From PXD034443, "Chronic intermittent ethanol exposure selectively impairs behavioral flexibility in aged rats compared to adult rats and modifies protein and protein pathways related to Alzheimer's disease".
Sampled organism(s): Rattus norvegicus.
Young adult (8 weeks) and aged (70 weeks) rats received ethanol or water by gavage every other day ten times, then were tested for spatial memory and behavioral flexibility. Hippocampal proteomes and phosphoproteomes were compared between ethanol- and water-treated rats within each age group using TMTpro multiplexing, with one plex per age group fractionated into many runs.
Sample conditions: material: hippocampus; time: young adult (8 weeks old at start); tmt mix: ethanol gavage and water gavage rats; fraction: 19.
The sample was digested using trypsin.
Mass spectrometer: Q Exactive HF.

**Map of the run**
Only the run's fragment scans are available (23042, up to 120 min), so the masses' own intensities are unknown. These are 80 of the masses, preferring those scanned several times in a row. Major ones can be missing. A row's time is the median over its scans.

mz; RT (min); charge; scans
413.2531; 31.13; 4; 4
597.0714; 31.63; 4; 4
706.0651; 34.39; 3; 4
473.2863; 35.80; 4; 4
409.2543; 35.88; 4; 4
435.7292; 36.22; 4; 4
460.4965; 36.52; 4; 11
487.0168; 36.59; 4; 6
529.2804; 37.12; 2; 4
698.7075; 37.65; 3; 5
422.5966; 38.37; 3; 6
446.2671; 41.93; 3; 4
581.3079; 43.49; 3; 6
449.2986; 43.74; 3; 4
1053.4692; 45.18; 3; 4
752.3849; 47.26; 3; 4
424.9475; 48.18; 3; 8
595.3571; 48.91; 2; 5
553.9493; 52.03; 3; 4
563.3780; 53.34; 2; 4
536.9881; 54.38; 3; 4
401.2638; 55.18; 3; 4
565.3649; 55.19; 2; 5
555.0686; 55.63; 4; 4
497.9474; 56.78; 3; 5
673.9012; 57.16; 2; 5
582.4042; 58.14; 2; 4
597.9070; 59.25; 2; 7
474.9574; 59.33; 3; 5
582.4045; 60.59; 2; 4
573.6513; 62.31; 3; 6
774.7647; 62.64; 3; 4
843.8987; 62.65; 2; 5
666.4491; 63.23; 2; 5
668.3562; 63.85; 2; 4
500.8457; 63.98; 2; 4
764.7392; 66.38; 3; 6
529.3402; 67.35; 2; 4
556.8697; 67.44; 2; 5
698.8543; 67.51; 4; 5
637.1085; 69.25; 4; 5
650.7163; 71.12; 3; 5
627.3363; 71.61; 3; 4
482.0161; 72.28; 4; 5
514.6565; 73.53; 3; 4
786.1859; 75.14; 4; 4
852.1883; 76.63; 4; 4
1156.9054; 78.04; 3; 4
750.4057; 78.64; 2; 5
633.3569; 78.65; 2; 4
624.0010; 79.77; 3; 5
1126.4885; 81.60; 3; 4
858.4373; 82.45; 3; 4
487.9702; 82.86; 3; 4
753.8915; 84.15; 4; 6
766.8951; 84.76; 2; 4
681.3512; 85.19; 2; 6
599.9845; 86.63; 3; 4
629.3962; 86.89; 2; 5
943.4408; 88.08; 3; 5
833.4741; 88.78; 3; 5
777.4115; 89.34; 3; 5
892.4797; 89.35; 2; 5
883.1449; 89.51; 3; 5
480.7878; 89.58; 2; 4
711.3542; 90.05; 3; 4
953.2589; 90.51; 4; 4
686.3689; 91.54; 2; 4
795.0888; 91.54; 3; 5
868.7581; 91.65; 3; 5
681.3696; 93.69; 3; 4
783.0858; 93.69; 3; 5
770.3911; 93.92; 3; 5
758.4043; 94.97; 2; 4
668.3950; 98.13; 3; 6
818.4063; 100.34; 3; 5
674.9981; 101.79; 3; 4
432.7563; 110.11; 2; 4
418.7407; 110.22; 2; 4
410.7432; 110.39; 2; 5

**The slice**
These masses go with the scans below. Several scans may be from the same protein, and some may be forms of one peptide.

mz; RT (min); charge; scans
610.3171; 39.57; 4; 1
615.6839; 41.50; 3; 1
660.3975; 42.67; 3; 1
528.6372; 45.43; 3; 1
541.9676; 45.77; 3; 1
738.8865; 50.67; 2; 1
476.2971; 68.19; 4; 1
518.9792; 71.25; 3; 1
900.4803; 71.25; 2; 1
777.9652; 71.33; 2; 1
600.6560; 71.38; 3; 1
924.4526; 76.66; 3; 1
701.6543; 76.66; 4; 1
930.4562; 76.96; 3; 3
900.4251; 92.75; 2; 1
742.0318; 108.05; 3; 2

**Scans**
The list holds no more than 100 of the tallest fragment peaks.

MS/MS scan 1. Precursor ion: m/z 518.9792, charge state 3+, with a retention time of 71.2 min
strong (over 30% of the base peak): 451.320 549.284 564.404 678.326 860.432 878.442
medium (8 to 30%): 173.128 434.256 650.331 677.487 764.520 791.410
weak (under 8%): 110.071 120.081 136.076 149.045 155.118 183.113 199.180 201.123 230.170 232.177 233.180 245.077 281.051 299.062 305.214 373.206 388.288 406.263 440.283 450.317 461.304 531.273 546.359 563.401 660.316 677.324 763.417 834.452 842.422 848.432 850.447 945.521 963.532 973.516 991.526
Peak annotations: 451.320 -> y1 | 564.404 -> y2 | 677.487 -> y3 | 764.520 -> y4 | 434.256 -> b1 | 549.284 -> b2 | 678.326 -> b3 | 791.410 -> b4 | 878.442 -> b5 | 991.526 -> b6 | 531.273 -> b2-H2O | 660.316 -> b3-H2O | 860.432 -> b5-H2O | 973.516 -> b6-H2O | 406.263 -> a1 | 650.331 -> a3 | 763.417 -> a4 | 850.447 -> a5 | 963.532 -> a6 | 173.128 -> int LS-CO | 183.113 -> int LS-H2O | 201.123 -> int LS | 245.077 -> int DE | 305.214 -> cleaved tag
Possible peptides:
1. (tmtpro)-EDELSLIK(tmtpro) [very strong]

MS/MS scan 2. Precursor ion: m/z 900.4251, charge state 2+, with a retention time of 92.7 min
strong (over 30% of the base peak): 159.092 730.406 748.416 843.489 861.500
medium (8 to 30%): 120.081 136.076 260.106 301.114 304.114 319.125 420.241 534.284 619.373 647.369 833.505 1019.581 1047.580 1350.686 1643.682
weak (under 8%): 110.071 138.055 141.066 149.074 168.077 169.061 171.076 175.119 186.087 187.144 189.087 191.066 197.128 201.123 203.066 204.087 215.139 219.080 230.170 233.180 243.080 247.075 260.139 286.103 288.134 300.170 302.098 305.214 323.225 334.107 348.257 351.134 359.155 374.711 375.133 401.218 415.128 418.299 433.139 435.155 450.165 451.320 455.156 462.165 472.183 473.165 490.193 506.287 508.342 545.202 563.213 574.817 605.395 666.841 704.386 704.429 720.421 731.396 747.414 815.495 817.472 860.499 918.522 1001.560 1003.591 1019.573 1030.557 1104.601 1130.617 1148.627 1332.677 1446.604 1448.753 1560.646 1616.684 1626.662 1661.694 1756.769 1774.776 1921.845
Peak annotations: 191.066 -> y2 | 319.125 -> y3 | 450.165 -> y4 | 420.241 -> b1 | 534.284 -> b2 | 647.369 -> b3 | 748.416 -> b4 | 861.500 -> b5 | 1047.580 -> b6 | 1148.627 -> b7 | 1350.686 -> b9 | 301.114 -> y3-H2O | 302.098 -> y3-NH3 | 433.139 -> y4-NH3 | 730.406 -> b4-H2O | 731.396 -> b4-NH3 | 843.489 -> b5-H2O | 1030.557 -> b6-NH3 | 1130.617 -> b7-H2O | 1332.677 -> b9-H2O | 506.287 -> a2 | 619.373 -> a3 | 720.421 -> a4 | 833.505 -> a5 | 1019.581 -> a6 | 171.076 -> int TS-H2O | 186.087 -> int QG | 187.144 -> int LT-CO | 189.087 -> int TS | 197.128 -> int LT-H2O | 203.066 -> int SD | 215.139 -> int LT | 219.080 -> int DM-CO | 247.075 -> int DM | 260.106 -> int MQ | 260.139 -> int WT-CO | 286.103 -> int TSD-H2O | 288.134 -> int WT | 300.170 -> int LW | 304.114 -> int TSD | 334.107 -> int SDM | 375.133 -> int DMQ | 401.218 -> int TLW | 435.155 -> int TSDM | 462.165 -> int SDMQ | 490.193 -> int WTSD | 159.092 -> imm. W | 305.214 -> cleaved tag
Possible peptides:
1. (tmtpro)-DNLTLWTSDMQGD [very strong]

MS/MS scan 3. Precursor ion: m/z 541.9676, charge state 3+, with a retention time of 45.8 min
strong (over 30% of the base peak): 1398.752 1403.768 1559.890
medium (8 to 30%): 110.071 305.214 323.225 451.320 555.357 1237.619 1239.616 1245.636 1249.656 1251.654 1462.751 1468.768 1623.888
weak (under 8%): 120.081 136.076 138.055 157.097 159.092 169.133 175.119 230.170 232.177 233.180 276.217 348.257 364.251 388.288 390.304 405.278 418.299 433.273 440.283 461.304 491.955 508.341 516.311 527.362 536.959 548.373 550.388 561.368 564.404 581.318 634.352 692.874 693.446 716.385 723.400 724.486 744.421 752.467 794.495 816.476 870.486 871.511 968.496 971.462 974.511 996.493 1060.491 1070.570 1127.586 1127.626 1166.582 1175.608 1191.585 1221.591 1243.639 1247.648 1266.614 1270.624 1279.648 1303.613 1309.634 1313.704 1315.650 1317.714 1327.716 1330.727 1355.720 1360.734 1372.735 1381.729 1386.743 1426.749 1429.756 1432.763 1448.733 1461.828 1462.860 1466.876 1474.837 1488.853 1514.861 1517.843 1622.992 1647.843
Peak annotations: 451.320 -> y1 | 564.404 -> y2 | 693.446 -> y3 | 794.495 -> y4 | 433.273 -> b1 | 1060.491 -> b6 | 1127.626 -> y7-CH4SO | 516.311 -> b2-CH4SO | 996.493 -> b6-CH4SO | 405.278 -> a1 | 1623.888 -> precursor | 305.214 -> cleaved tag
Possible peptides:
1. (tmtpro)-QM(ox)VETELK(tmtpro) plus a sodium ion in place of a proton (+21.982 Da), site not determined [weak]

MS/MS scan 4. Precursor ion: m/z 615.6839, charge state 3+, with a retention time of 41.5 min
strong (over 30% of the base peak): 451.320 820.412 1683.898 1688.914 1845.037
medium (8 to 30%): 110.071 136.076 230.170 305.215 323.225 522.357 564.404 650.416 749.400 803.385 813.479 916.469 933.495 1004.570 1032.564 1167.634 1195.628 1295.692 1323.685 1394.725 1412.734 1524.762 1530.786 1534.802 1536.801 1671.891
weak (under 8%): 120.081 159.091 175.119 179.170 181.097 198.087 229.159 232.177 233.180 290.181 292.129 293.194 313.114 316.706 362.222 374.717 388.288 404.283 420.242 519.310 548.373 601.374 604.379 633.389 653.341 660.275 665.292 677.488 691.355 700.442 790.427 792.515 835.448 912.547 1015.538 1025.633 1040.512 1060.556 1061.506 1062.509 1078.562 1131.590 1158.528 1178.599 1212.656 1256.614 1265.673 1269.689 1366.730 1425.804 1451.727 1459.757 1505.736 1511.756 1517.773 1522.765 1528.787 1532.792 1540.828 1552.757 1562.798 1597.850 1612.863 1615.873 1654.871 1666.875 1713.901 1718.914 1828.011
Peak annotations: 451.320 -> y1 | 522.357 -> y2 | 650.416 -> y3 | 813.479 -> y4 | 912.547 -> y5 | 1025.633 -> y6 | 1269.689 -> y8 | 1425.804 -> y9 | 420.242 -> b1 | 820.412 -> b4 | 933.495 -> b5 | 1032.564 -> b6 | 1195.628 -> b7 | 1323.685 -> b8 | 1394.725 -> b9 | 633.389 -> y3-NH3 | 803.385 -> b4-NH3 | 916.469 -> b5-NH3 | 1015.538 -> b6-NH3 | 1178.599 -> b7-NH3 | 653.341 -> b8-H2O 2+ | 1004.570 -> a6 | 1167.634 -> a7 | 1295.692 -> a8 | 1366.730 -> a9 | 1845.037 -> precursor | 136.076 -> imm. Y | 305.215 -> cleaved tag
Possible peptides:
1. (tmtpro)-DREDLVYQAK(tmtpro) [very strong]

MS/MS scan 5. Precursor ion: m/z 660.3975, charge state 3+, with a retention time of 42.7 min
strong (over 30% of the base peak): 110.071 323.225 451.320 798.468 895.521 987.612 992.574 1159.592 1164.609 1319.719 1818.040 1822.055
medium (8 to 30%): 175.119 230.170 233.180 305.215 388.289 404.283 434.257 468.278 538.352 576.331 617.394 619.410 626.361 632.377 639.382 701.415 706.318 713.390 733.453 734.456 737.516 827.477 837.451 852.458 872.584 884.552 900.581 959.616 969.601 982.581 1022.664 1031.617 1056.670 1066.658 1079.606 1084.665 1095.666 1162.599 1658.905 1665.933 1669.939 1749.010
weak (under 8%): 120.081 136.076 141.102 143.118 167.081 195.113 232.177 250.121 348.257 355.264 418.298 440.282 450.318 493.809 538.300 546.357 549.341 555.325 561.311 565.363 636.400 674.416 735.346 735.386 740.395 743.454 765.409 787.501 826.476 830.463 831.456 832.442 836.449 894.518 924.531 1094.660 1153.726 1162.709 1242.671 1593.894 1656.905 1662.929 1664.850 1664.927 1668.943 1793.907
Peak annotations: 451.320 -> y1 | 538.352 -> y2 | 701.415 -> y3 | 798.468 -> y4 | 895.521 -> y5 | 992.574 -> y6 | 1079.606 -> y7 | 1242.671 -> y8 | 737.516 -> b1 | 900.581 -> b2 | 987.612 -> b3 | 1084.665 -> b4 | 969.601 -> b3-H2O | 1066.658 -> b4-H2O | 872.584 -> a2 | 959.616 -> a3 | 1056.670 -> a4 | 136.076 -> imm. Y | 305.215 -> cleaved tag
Possible peptides:
1. (tmtpro)-K(tmtpro)YSPPPYSK(tmtpro) [very strong]

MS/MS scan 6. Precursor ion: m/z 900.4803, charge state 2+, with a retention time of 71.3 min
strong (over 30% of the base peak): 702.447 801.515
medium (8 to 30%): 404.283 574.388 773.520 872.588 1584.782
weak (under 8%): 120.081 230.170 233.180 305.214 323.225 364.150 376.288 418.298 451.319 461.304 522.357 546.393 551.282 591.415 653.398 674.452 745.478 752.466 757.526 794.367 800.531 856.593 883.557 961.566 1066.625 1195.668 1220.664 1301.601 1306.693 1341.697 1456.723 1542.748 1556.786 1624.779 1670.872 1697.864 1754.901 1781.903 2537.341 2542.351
Peak annotations: 451.319 -> y1 | 522.357 -> y2 | 653.398 -> y3 | 752.466 -> y4 | 1066.625 -> y7 | 1195.668 -> y8 | 364.150 -> b3 | 1306.693 -> y9-NH3 | 120.081 -> imm. F | 305.214 -> cleaved tag
Possible peptides:
1. SEFLQESNLVMAK(tmtpro) [strong]

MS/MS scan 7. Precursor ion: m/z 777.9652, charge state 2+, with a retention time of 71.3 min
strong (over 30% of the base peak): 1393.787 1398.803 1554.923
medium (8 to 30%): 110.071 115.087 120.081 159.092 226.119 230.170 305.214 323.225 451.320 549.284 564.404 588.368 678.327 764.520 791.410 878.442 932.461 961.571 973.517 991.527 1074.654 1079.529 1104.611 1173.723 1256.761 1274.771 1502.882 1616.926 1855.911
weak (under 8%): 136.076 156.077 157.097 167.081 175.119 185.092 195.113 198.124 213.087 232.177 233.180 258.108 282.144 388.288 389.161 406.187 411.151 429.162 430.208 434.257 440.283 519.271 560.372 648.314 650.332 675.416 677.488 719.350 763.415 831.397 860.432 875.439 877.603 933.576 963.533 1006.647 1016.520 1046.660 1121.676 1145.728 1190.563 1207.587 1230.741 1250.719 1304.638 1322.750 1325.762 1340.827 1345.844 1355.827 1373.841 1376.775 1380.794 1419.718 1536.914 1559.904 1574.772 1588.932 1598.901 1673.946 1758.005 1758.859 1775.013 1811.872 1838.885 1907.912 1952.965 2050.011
Same neutral mass as scan 1, at another charge and at about the same time. Recurring here: that scan's b3, b4, b5, b6, y1, y2, y3 and y4.
Peak annotations: 451.320 -> y1 | 564.404 -> y2 | 677.488 -> y3 | 764.520 -> y4 | 877.603 -> y5 | 1006.647 -> y6 | 1121.676 -> y7 | 434.257 -> b1 | 549.284 -> b2 | 678.327 -> b3 | 791.410 -> b4 | 878.442 -> b5 | 991.527 -> b6 | 1104.611 -> b7 | 860.432 -> b5-H2O | 973.517 -> b6-H2O | 650.332 -> a3 | 763.415 -> a4 | 963.533 -> a6 | 1554.923 -> precursor | 305.214 -> cleaved tag
Possible peptides:
1. (tmtpro)-EDELSLIK(tmtpro) [very strong]

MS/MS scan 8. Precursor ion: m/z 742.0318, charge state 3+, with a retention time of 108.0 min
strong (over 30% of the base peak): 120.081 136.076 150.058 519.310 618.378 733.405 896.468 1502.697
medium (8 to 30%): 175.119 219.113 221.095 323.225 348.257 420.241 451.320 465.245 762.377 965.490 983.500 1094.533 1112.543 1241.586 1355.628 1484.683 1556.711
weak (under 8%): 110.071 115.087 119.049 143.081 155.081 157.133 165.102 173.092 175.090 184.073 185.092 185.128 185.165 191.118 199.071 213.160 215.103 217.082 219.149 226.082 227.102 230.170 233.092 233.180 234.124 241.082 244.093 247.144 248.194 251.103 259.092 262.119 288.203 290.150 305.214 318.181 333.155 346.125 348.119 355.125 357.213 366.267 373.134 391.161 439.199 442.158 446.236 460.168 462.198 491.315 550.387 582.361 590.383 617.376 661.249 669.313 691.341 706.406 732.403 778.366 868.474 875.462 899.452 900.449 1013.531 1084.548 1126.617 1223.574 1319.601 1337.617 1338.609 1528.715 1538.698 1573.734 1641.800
Peak annotations: nothing assigned
Possible peptides: no peptide assigned

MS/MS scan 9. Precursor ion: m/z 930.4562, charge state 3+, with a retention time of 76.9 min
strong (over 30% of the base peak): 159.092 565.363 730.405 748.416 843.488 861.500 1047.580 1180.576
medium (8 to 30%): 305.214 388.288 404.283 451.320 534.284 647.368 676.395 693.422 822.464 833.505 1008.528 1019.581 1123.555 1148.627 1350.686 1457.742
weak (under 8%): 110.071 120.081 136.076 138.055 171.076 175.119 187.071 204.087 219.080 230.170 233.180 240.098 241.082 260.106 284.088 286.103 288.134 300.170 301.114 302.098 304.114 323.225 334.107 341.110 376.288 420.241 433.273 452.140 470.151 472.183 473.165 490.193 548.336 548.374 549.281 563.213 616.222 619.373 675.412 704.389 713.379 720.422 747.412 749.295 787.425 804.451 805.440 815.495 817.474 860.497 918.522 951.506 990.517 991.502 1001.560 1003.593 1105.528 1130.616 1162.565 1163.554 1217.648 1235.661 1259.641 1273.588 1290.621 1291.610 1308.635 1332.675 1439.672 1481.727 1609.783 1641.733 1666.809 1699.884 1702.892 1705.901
Against scan 2, the neutral mass is about 989.51 Da heavier. Recurring here: scan 2's b1, b2, b3, b4, b5, b6, b7 and b9. Shifted by that mass: scan 2's y2 to 1180.576 (y8 here), y3 to 1308.635 (y9 here), y4 to 1439.672 (y10 here).
Peak annotations: 451.320 -> y1 | 565.363 -> y2 | 693.422 -> y3 | 822.464 -> y4 | 951.506 -> y5 | 1008.528 -> y6 | 1123.555 -> y7 | 1180.576 -> y8 | 1308.635 -> y9 | 1439.672 -> y10 | 1641.733 -> y12 | 420.241 -> b1 | 534.284 -> b2 | 647.368 -> b3 | 748.416 -> b4 | 861.500 -> b5 | 1047.580 -> b6 | 1148.627 -> b7 | 1235.661 -> b8 | 1350.686 -> b9 | 1481.727 -> b10 | 1609.783 -> b11 | 1666.809 -> b12 | 548.336 -> y2-NH3 | 675.412 -> y3-H2O | 676.395 -> y3-NH3 | 804.451 -> y4-H2O | 805.440 -> y4-NH3 | 990.517 -> y6-H2O | 991.502 -> y6-NH3 | 1162.565 -> y8-H2O | 1163.554 -> y8-NH3 | 1290.621 -> y9-H2O | 1291.610 -> y9-NH3 | 730.405 -> b4-H2O | 843.488 -> b5-H2O | 1130.616 -> b7-H2O | 1217.648 -> b8-H2O | 1332.675 -> b9-H2O | 619.373 -> a3 | 720.422 -> a4 | 833.505 -> a5 | 1019.581 -> a6 | 187.071 -> int GE | 260.106 -> int MQ | 284.088 -> int DGE-H2O | 286.103 -> int TSD-H2O | 288.134 -> int WT | 300.170 -> int LW | 301.114 -> int QGD | 302.098 -> int DGE | 304.114 -> int TSD | 334.107 -> int SDM | 490.193 -> int WTSD | 159.092 -> imm. W | 305.214 -> cleaved tag
Possible peptides:
1. (tmtpro)-DNLTLWTSDMQGDGEEQNK(tmtpro) [very strong]

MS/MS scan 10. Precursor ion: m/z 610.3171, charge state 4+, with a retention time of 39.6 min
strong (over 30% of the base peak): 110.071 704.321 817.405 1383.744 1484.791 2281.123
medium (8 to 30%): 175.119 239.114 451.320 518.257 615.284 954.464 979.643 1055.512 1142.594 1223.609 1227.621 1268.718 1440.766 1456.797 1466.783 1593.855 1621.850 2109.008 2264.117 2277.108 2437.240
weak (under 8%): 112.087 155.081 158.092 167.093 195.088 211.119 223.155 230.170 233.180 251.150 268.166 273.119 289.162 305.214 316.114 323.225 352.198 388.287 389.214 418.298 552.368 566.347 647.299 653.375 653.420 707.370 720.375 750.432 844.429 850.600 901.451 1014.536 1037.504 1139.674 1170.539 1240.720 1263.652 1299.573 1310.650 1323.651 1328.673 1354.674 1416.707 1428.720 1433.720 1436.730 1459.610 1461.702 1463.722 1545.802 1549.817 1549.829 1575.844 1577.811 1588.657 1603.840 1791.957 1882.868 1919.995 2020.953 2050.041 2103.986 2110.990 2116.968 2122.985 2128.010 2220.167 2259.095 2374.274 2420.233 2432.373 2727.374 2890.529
Peak annotations: 175.119 -> y1 | 389.214 -> y3 | 518.257 -> y4 | 647.299 -> y5 | 704.321 -> y6 | 817.405 -> y7 | 954.464 -> y8 | 1055.512 -> y9 | 1170.539 -> y10 | 1299.573 -> y11 | 1459.610 -> y12 | 1588.657 -> y13 | 2020.953 -> y14 | 418.298 -> b1 | 850.600 -> b2 | 979.643 -> b3 | 1139.674 -> b4 | 1268.718 -> b5 | 1383.744 -> b6 | 1484.791 -> b7 | 1621.850 -> b8 | 1791.957 -> b10 | 2050.041 -> b12 | 2264.117 -> b14 | 158.092 -> y1-NH3 | 273.119 -> y2-NH3 | 1037.504 -> y9-H2O | 1466.783 -> b7-H2O | 1603.840 -> b8-H2O | 1240.720 -> a5 | 1456.797 -> a7 | 1593.855 -> a8 | 211.119 -> int TH-CO | 223.155 -> int HL-CO | 239.114 -> int TH | 251.150 -> int HL | 316.114 -> int GEE | 352.198 -> int THL | 110.071 -> imm. H | 112.087 -> imm. R-NH3 | 305.214 -> cleaved tag
Possible peptides:
1. (tmtpro)-LK(tmtpro)EC(cam)EDTHLGEEVDR [very strong]

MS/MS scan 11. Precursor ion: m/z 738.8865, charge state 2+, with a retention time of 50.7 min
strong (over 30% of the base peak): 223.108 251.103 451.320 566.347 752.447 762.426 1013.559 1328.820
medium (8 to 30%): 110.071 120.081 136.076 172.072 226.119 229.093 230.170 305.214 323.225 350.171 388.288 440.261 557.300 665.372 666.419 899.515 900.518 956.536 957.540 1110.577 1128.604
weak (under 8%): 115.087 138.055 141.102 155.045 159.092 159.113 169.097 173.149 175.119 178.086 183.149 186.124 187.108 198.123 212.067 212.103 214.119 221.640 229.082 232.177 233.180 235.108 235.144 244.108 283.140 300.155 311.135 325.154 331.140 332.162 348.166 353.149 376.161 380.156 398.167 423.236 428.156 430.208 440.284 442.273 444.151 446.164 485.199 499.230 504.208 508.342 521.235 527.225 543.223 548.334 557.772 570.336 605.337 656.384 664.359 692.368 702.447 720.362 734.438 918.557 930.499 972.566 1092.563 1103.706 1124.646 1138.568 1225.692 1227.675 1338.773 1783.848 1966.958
Peak annotations: 451.320 -> y1 | 566.347 -> y2 | 752.447 -> y4 | 899.515 -> y5 | 956.536 -> y6 | 1013.559 -> y7 | 251.103 -> b2 | 350.171 -> b3 | 521.235 -> b5 | 548.334 -> y2-H2O | 734.438 -> y4-H2O | 1110.577 -> y8-NH3 | 332.162 -> b3-H2O | 504.208 -> b5-NH3 | 223.108 -> a2 | 159.113 -> int SV-CO | 169.097 -> int SV-H2O | 172.072 -> int NG | 186.124 -> int VN-CO | 187.108 -> int SV | 214.119 -> int VN | 229.093 -> int NGG | 235.108 -> int FS | 376.161 -> int NGGF | 120.081 -> imm. F | 136.076 -> imm. Y | 305.214 -> cleaved tag | 900.518 -> y5 iso1
Possible peptides:
1. SYVNGGFSVDK(tmtpro) [very strong]

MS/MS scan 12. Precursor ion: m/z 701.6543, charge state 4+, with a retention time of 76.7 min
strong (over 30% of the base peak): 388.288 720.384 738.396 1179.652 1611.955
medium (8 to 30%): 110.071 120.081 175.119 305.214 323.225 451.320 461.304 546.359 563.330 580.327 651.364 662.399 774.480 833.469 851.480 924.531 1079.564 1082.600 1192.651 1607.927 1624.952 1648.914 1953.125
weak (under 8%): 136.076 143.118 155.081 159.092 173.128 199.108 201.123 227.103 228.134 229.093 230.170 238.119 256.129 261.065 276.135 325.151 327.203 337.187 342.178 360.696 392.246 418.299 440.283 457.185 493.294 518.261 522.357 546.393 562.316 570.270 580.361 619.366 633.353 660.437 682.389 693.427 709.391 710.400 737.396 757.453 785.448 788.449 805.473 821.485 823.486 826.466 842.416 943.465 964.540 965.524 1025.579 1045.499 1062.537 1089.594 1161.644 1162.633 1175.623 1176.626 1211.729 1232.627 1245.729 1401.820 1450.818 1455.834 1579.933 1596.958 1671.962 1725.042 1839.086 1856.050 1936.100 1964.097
Peak annotations: 175.119 -> y1 | 563.330 -> y4 | 662.399 -> y5 | 924.531 -> y7 | 1025.579 -> y8 | 1082.600 -> y9 | 1179.652 -> y10 | 1611.955 -> y11 | 1725.042 -> y12 | 1839.086 -> y13 | 1953.125 -> y14 | 392.246 -> b1 | 493.294 -> b2 | 580.327 -> b3 | 651.364 -> b4 | 738.396 -> b5 | 851.480 -> b6 | 965.524 -> b7 | 1079.564 -> b8 | 1192.651 -> b9 | 1624.952 -> b10 | 1161.644 -> y10-H2O | 1162.633 -> y10-NH3 | 1936.100 -> y14-NH3 | 562.316 -> b3-H2O | 633.353 -> b4-H2O | 720.384 -> b5-H2O | 833.469 -> b6-H2O | 1062.537 -> b8-NH3 | 1175.623 -> b9-NH3 | 1607.927 -> b10-NH3 | 710.400 -> a5 | 823.486 -> a6 | 1596.958 -> a10 | 155.081 -> int PG | 173.128 -> int SI-CO | 201.123 -> int SI | 228.134 -> int IN | 229.093 -> int NN | 238.119 -> int PGT-H2O | 256.129 -> int PGT | 276.135 -> int FQ | 342.178 -> int INN | 518.261 -> int PGTVY | 546.393 -> int LK(tmtpro) | 660.437 -> int NLK(tmtpro) | 774.480 -> int NNLK(tmtpro) | 120.081 -> imm. F | 136.076 -> imm. Y | 305.214 -> cleaved tag | 1176.626 -> b9-NH3 iso1
Possible peptides:
1. (tmtpro)-STSASINNLK(tmtpro)PGTVYVFQIR [very strong]

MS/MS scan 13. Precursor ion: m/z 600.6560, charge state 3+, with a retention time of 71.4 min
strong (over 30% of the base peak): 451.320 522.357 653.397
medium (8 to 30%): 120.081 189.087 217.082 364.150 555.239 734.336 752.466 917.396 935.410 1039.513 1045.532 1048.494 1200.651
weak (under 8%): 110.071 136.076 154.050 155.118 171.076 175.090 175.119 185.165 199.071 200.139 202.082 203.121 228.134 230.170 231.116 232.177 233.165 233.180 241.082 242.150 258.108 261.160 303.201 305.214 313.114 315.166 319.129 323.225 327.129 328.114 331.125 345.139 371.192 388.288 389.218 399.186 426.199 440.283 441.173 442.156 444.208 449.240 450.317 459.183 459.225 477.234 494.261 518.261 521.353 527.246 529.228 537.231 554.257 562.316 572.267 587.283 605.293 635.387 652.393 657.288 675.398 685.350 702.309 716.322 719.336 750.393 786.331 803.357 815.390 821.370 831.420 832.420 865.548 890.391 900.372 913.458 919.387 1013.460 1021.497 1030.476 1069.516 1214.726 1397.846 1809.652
Same neutral mass as scan 6, at another charge and at about the same time. The peaks in common include that scan's b3, y1, y2, y3 and y4.
Peak annotations: 451.320 -> y1 | 522.357 -> y2 | 653.397 -> y3 | 752.466 -> y4 | 865.548 -> y5 | 217.082 -> b2 | 364.150 -> b3 | 477.234 -> b4 | 605.293 -> b5 | 734.336 -> b6 | 821.370 -> b7 | 935.410 -> b8 | 1048.494 -> b9 | 635.387 -> y3-H2O | 199.071 -> b2-H2O | 459.225 -> b4-H2O | 587.283 -> b5-H2O | 716.322 -> b6-H2O | 803.357 -> b7-H2O | 917.396 -> b8-H2O | 1030.476 -> b9-H2O | 189.087 -> a2 | 449.240 -> a4 | 200.139 -> int NL-CO | 202.082 -> int SN | 203.121 -> int VM-CO | 228.134 -> int NL | 231.116 -> int VM | 233.165 -> int FL-CO | 242.150 -> int LQ | 258.108 -> int QE | 261.160 -> int FL | 313.114 -> int ESN-H2O | 315.166 -> int SNL | 327.129 -> int QES-H2O | 331.125 -> int ESN | 345.139 -> int QES | 371.192 -> int LQE | 389.218 -> int FLQ | 444.208 -> int ESNL | 459.183 -> int QESN | 518.261 -> int EFLQ | 120.081 -> imm. F | 305.214 -> cleaved tag
Possible peptides:
1. SEFLQESNLVMAK(tmtpro) [very strong]

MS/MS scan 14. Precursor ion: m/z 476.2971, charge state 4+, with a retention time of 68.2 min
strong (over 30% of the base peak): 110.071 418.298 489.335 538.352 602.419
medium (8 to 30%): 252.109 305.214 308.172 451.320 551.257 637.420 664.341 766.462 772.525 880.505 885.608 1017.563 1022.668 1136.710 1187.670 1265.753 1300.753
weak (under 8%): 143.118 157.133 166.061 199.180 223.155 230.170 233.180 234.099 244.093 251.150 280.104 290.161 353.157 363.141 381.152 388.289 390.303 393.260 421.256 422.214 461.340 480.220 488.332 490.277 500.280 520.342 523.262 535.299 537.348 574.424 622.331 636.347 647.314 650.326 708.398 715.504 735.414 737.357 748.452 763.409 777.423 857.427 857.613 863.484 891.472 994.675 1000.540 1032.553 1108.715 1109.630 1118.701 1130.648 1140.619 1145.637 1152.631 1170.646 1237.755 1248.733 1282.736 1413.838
Peak annotations: 451.320 -> y1 | 538.352 -> y2 | 637.420 -> y3 | 766.462 -> y4 | 880.505 -> y5 | 1017.563 -> y6 | 1130.648 -> y7 | 1187.670 -> y8 | 1300.753 -> y9 | 1413.838 -> y10 | 418.298 -> b1 | 489.335 -> b2 | 602.419 -> b3 | 715.504 -> b4 | 772.525 -> b5 | 885.608 -> b6 | 1022.668 -> b7 | 1136.710 -> b8 | 1265.753 -> b9 | 520.342 -> y2-H2O | 748.452 -> y4-H2O | 863.484 -> y5-NH3 | 1000.540 -> y6-NH3 | 500.280 -> y6-H2O 2+ | 1170.646 -> y8-NH3 | 1282.736 -> y9-H2O | 1118.701 -> b8-H2O | 1248.733 -> b9-NH3 | 390.303 -> a1 | 461.340 -> a2 | 574.424 -> a3 | 857.613 -> a6 | 994.675 -> a7 | 1108.715 -> a8 | 1237.755 -> a9 | 223.155 -> int IH-CO | 244.093 -> int NE | 251.150 -> int IH | 252.109 -> int HN | 308.172 -> int GIH | 363.141 -> int HNE-H2O | 381.152 -> int HNE | 421.256 -> int LGIH | 422.214 -> int GIHN | 480.220 -> int HNEV | 110.071 -> imm. H | 305.214 -> cleaved tag
Possible peptides:
1. (tmtpro)-LAILGIHNEVSK(tmtpro) [very strong]

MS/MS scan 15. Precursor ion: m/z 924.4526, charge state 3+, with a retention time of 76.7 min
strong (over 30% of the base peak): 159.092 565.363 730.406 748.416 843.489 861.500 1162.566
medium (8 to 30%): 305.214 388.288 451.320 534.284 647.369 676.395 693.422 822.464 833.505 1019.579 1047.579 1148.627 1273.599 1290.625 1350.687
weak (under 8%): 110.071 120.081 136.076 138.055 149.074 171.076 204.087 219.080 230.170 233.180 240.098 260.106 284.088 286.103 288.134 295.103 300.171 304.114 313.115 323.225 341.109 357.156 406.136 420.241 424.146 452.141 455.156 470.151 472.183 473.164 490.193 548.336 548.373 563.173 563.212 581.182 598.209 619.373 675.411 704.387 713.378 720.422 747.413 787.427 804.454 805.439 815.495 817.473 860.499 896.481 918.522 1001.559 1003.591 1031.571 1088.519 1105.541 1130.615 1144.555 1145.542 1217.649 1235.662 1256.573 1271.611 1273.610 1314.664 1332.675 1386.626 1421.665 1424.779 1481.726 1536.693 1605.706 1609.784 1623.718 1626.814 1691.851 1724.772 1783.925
Peak annotations: 451.320 -> y1 | 565.363 -> y2 | 693.422 -> y3 | 822.464 -> y4 | 1105.541 -> y7 | 1162.566 -> y8 | 1290.625 -> y9 | 1421.665 -> y10 | 1536.693 -> y11 | 1623.718 -> y12 | 1724.772 -> y13 | 420.241 -> b1 | 534.284 -> b2 | 647.369 -> b3 | 748.416 -> b4 | 861.500 -> b5 | 1047.579 -> b6 | 1148.627 -> b7 | 1235.662 -> b8 | 1350.687 -> b9 | 1481.726 -> b10 | 1609.784 -> b11 | 548.336 -> y2-NH3 | 675.411 -> y3-H2O | 676.395 -> y3-NH3 | 804.454 -> y4-H2O | 805.439 -> y4-NH3 | 1088.519 -> y7-NH3 | 1144.555 -> y8-H2O | 1145.542 -> y8-NH3 | 1273.599 -> y9-NH3 | 1605.706 -> y12-H2O | 730.406 -> b4-H2O | 843.489 -> b5-H2O | 1130.615 -> b7-H2O | 1217.649 -> b8-H2O | 1332.675 -> b9-H2O | 619.373 -> a3 | 720.422 -> a4 | 833.505 -> a5 | 1019.579 -> a6 | 260.106 -> int MQ | 284.088 -> int D(-h2o)GE | 286.103 -> int TSD-H2O | 288.134 -> int WT | 300.171 -> int LW | 304.114 -> int TSD | 341.109 -> int GD(-h2o)GE | 490.193 -> int WTSD | 159.092 -> imm. W | 305.214 -> cleaved tag
Possible peptides:
1. (tmtpro)-DNLTLWTSDMQGD(-h2o)GEEQNK(tmtpro) [weak]
2. (tmtpro)-DNLTLWTSDMQGDGE(-h2o)EQNK(tmtpro) [weak]
Localization is not certain.

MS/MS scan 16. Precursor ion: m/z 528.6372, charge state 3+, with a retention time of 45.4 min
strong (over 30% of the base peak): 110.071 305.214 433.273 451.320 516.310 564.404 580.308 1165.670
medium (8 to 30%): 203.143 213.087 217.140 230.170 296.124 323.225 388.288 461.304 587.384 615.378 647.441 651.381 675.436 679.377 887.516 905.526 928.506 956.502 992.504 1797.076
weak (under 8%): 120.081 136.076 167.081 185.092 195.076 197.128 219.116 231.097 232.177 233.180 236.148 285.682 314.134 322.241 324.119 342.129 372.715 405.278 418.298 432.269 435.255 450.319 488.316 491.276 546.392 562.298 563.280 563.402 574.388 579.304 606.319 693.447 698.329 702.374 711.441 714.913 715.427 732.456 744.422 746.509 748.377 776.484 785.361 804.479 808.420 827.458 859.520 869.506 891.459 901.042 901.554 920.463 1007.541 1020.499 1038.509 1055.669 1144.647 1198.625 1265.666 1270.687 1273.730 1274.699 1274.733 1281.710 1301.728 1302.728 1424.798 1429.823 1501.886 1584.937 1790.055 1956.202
Peak annotations: 451.320 -> y1 | 564.404 -> y2 | 693.447 -> y3 | 776.484 -> y4 | 905.526 -> y5 | 433.273 -> b1 | 580.308 -> b2 | 679.377 -> b3 | 808.420 -> b4 | 891.459 -> b5 | 1020.499 -> b6 | 546.392 -> y2-H2O | 675.436 -> y3-H2O | 887.516 -> y5-H2O | 516.310 -> b2-CH4SO | 562.298 -> b2-H2O | 563.280 -> b2-NH3 | 615.378 -> b3-CH4SO | 744.422 -> b4-CH4SO | 827.458 -> b5-CH4SO | 956.502 -> b6-CH4SO | 405.278 -> a1 | 651.381 -> a3 | 992.504 -> a6 | 185.092 -> int ET(-h2o)-CO | 195.076 -> int ET(-h2o)-H2O | 213.087 -> int ET(-h2o) | 324.119 -> int ET(-h2o)E-H2O | 342.129 -> int ET(-h2o)E | 305.214 -> cleaved tag
Possible peptides:
1. (tmtpro)-QM(ox)VET(-h2o)ELK(tmtpro) [strong]

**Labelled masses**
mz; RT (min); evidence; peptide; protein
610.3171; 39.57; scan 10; (tmtpro)-LK(tmtpro)EC(cam)EDTHLGEEVDR; Nrdc
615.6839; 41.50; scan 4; (tmtpro)-DREDLVYQAK(tmtpro); Ywhae
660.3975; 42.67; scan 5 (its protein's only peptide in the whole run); (tmtpro)-K(tmtpro)YSPPPYSK(tmtpro); Nyap2 (rests on one peptide)
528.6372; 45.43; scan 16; (tmtpro)-QM(ox)VET(-h2o)ELK(tmtpro); Ywhae
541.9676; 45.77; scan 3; (tmtpro)-QM(ox)VETELK(tmtpro), carrying a sodium ion in place of a proton (+21.982 Da) at an undetermined site (only a guess); Ywhae, if the peptide is right
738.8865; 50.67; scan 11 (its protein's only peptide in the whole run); SYVNGGFSVDK(tmtpro); Slc1a1 (rests on one peptide)
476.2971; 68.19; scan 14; (tmtpro)-LAILGIHNEVSK(tmtpro); Actn1
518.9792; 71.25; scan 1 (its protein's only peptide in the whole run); (tmtpro)-EDELSLIK(tmtpro); Nck1 (rests on one peptide)
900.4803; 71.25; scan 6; SEFLQESNLVMAK(tmtpro); Ttc7b
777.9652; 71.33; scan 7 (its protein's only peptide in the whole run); (tmtpro)-EDELSLIK(tmtpro); Nck1 (rests on one peptide)
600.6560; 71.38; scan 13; SEFLQESNLVMAK(tmtpro); Ttc7b
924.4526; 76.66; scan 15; (tmtpro)-DNLTLWTSDMQGD(-h2o)GEEQNK(tmtpro) (site uncertain); Ywhae
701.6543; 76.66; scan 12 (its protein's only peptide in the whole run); (tmtpro)-STSASINNLK(tmtpro)PGTVYVFQIR; Epha7 (rests on one peptide)
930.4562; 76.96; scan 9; (tmtpro)-DNLTLWTSDMQGDGEEQNK(tmtpro); Ywhae
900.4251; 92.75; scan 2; (tmtpro)-DNLTLWTSDMQGD; Ywhae
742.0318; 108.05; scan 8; unassigned; -

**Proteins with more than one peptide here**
- Scans 2, 4, 9, 15 and 16: 4 peptides of 14-3-3 protein epsilon (Ywhae, P62260). These scans cover residues 3-12, 87-94 and 226-244 of its 255 residues. Scan 3 may belong here too.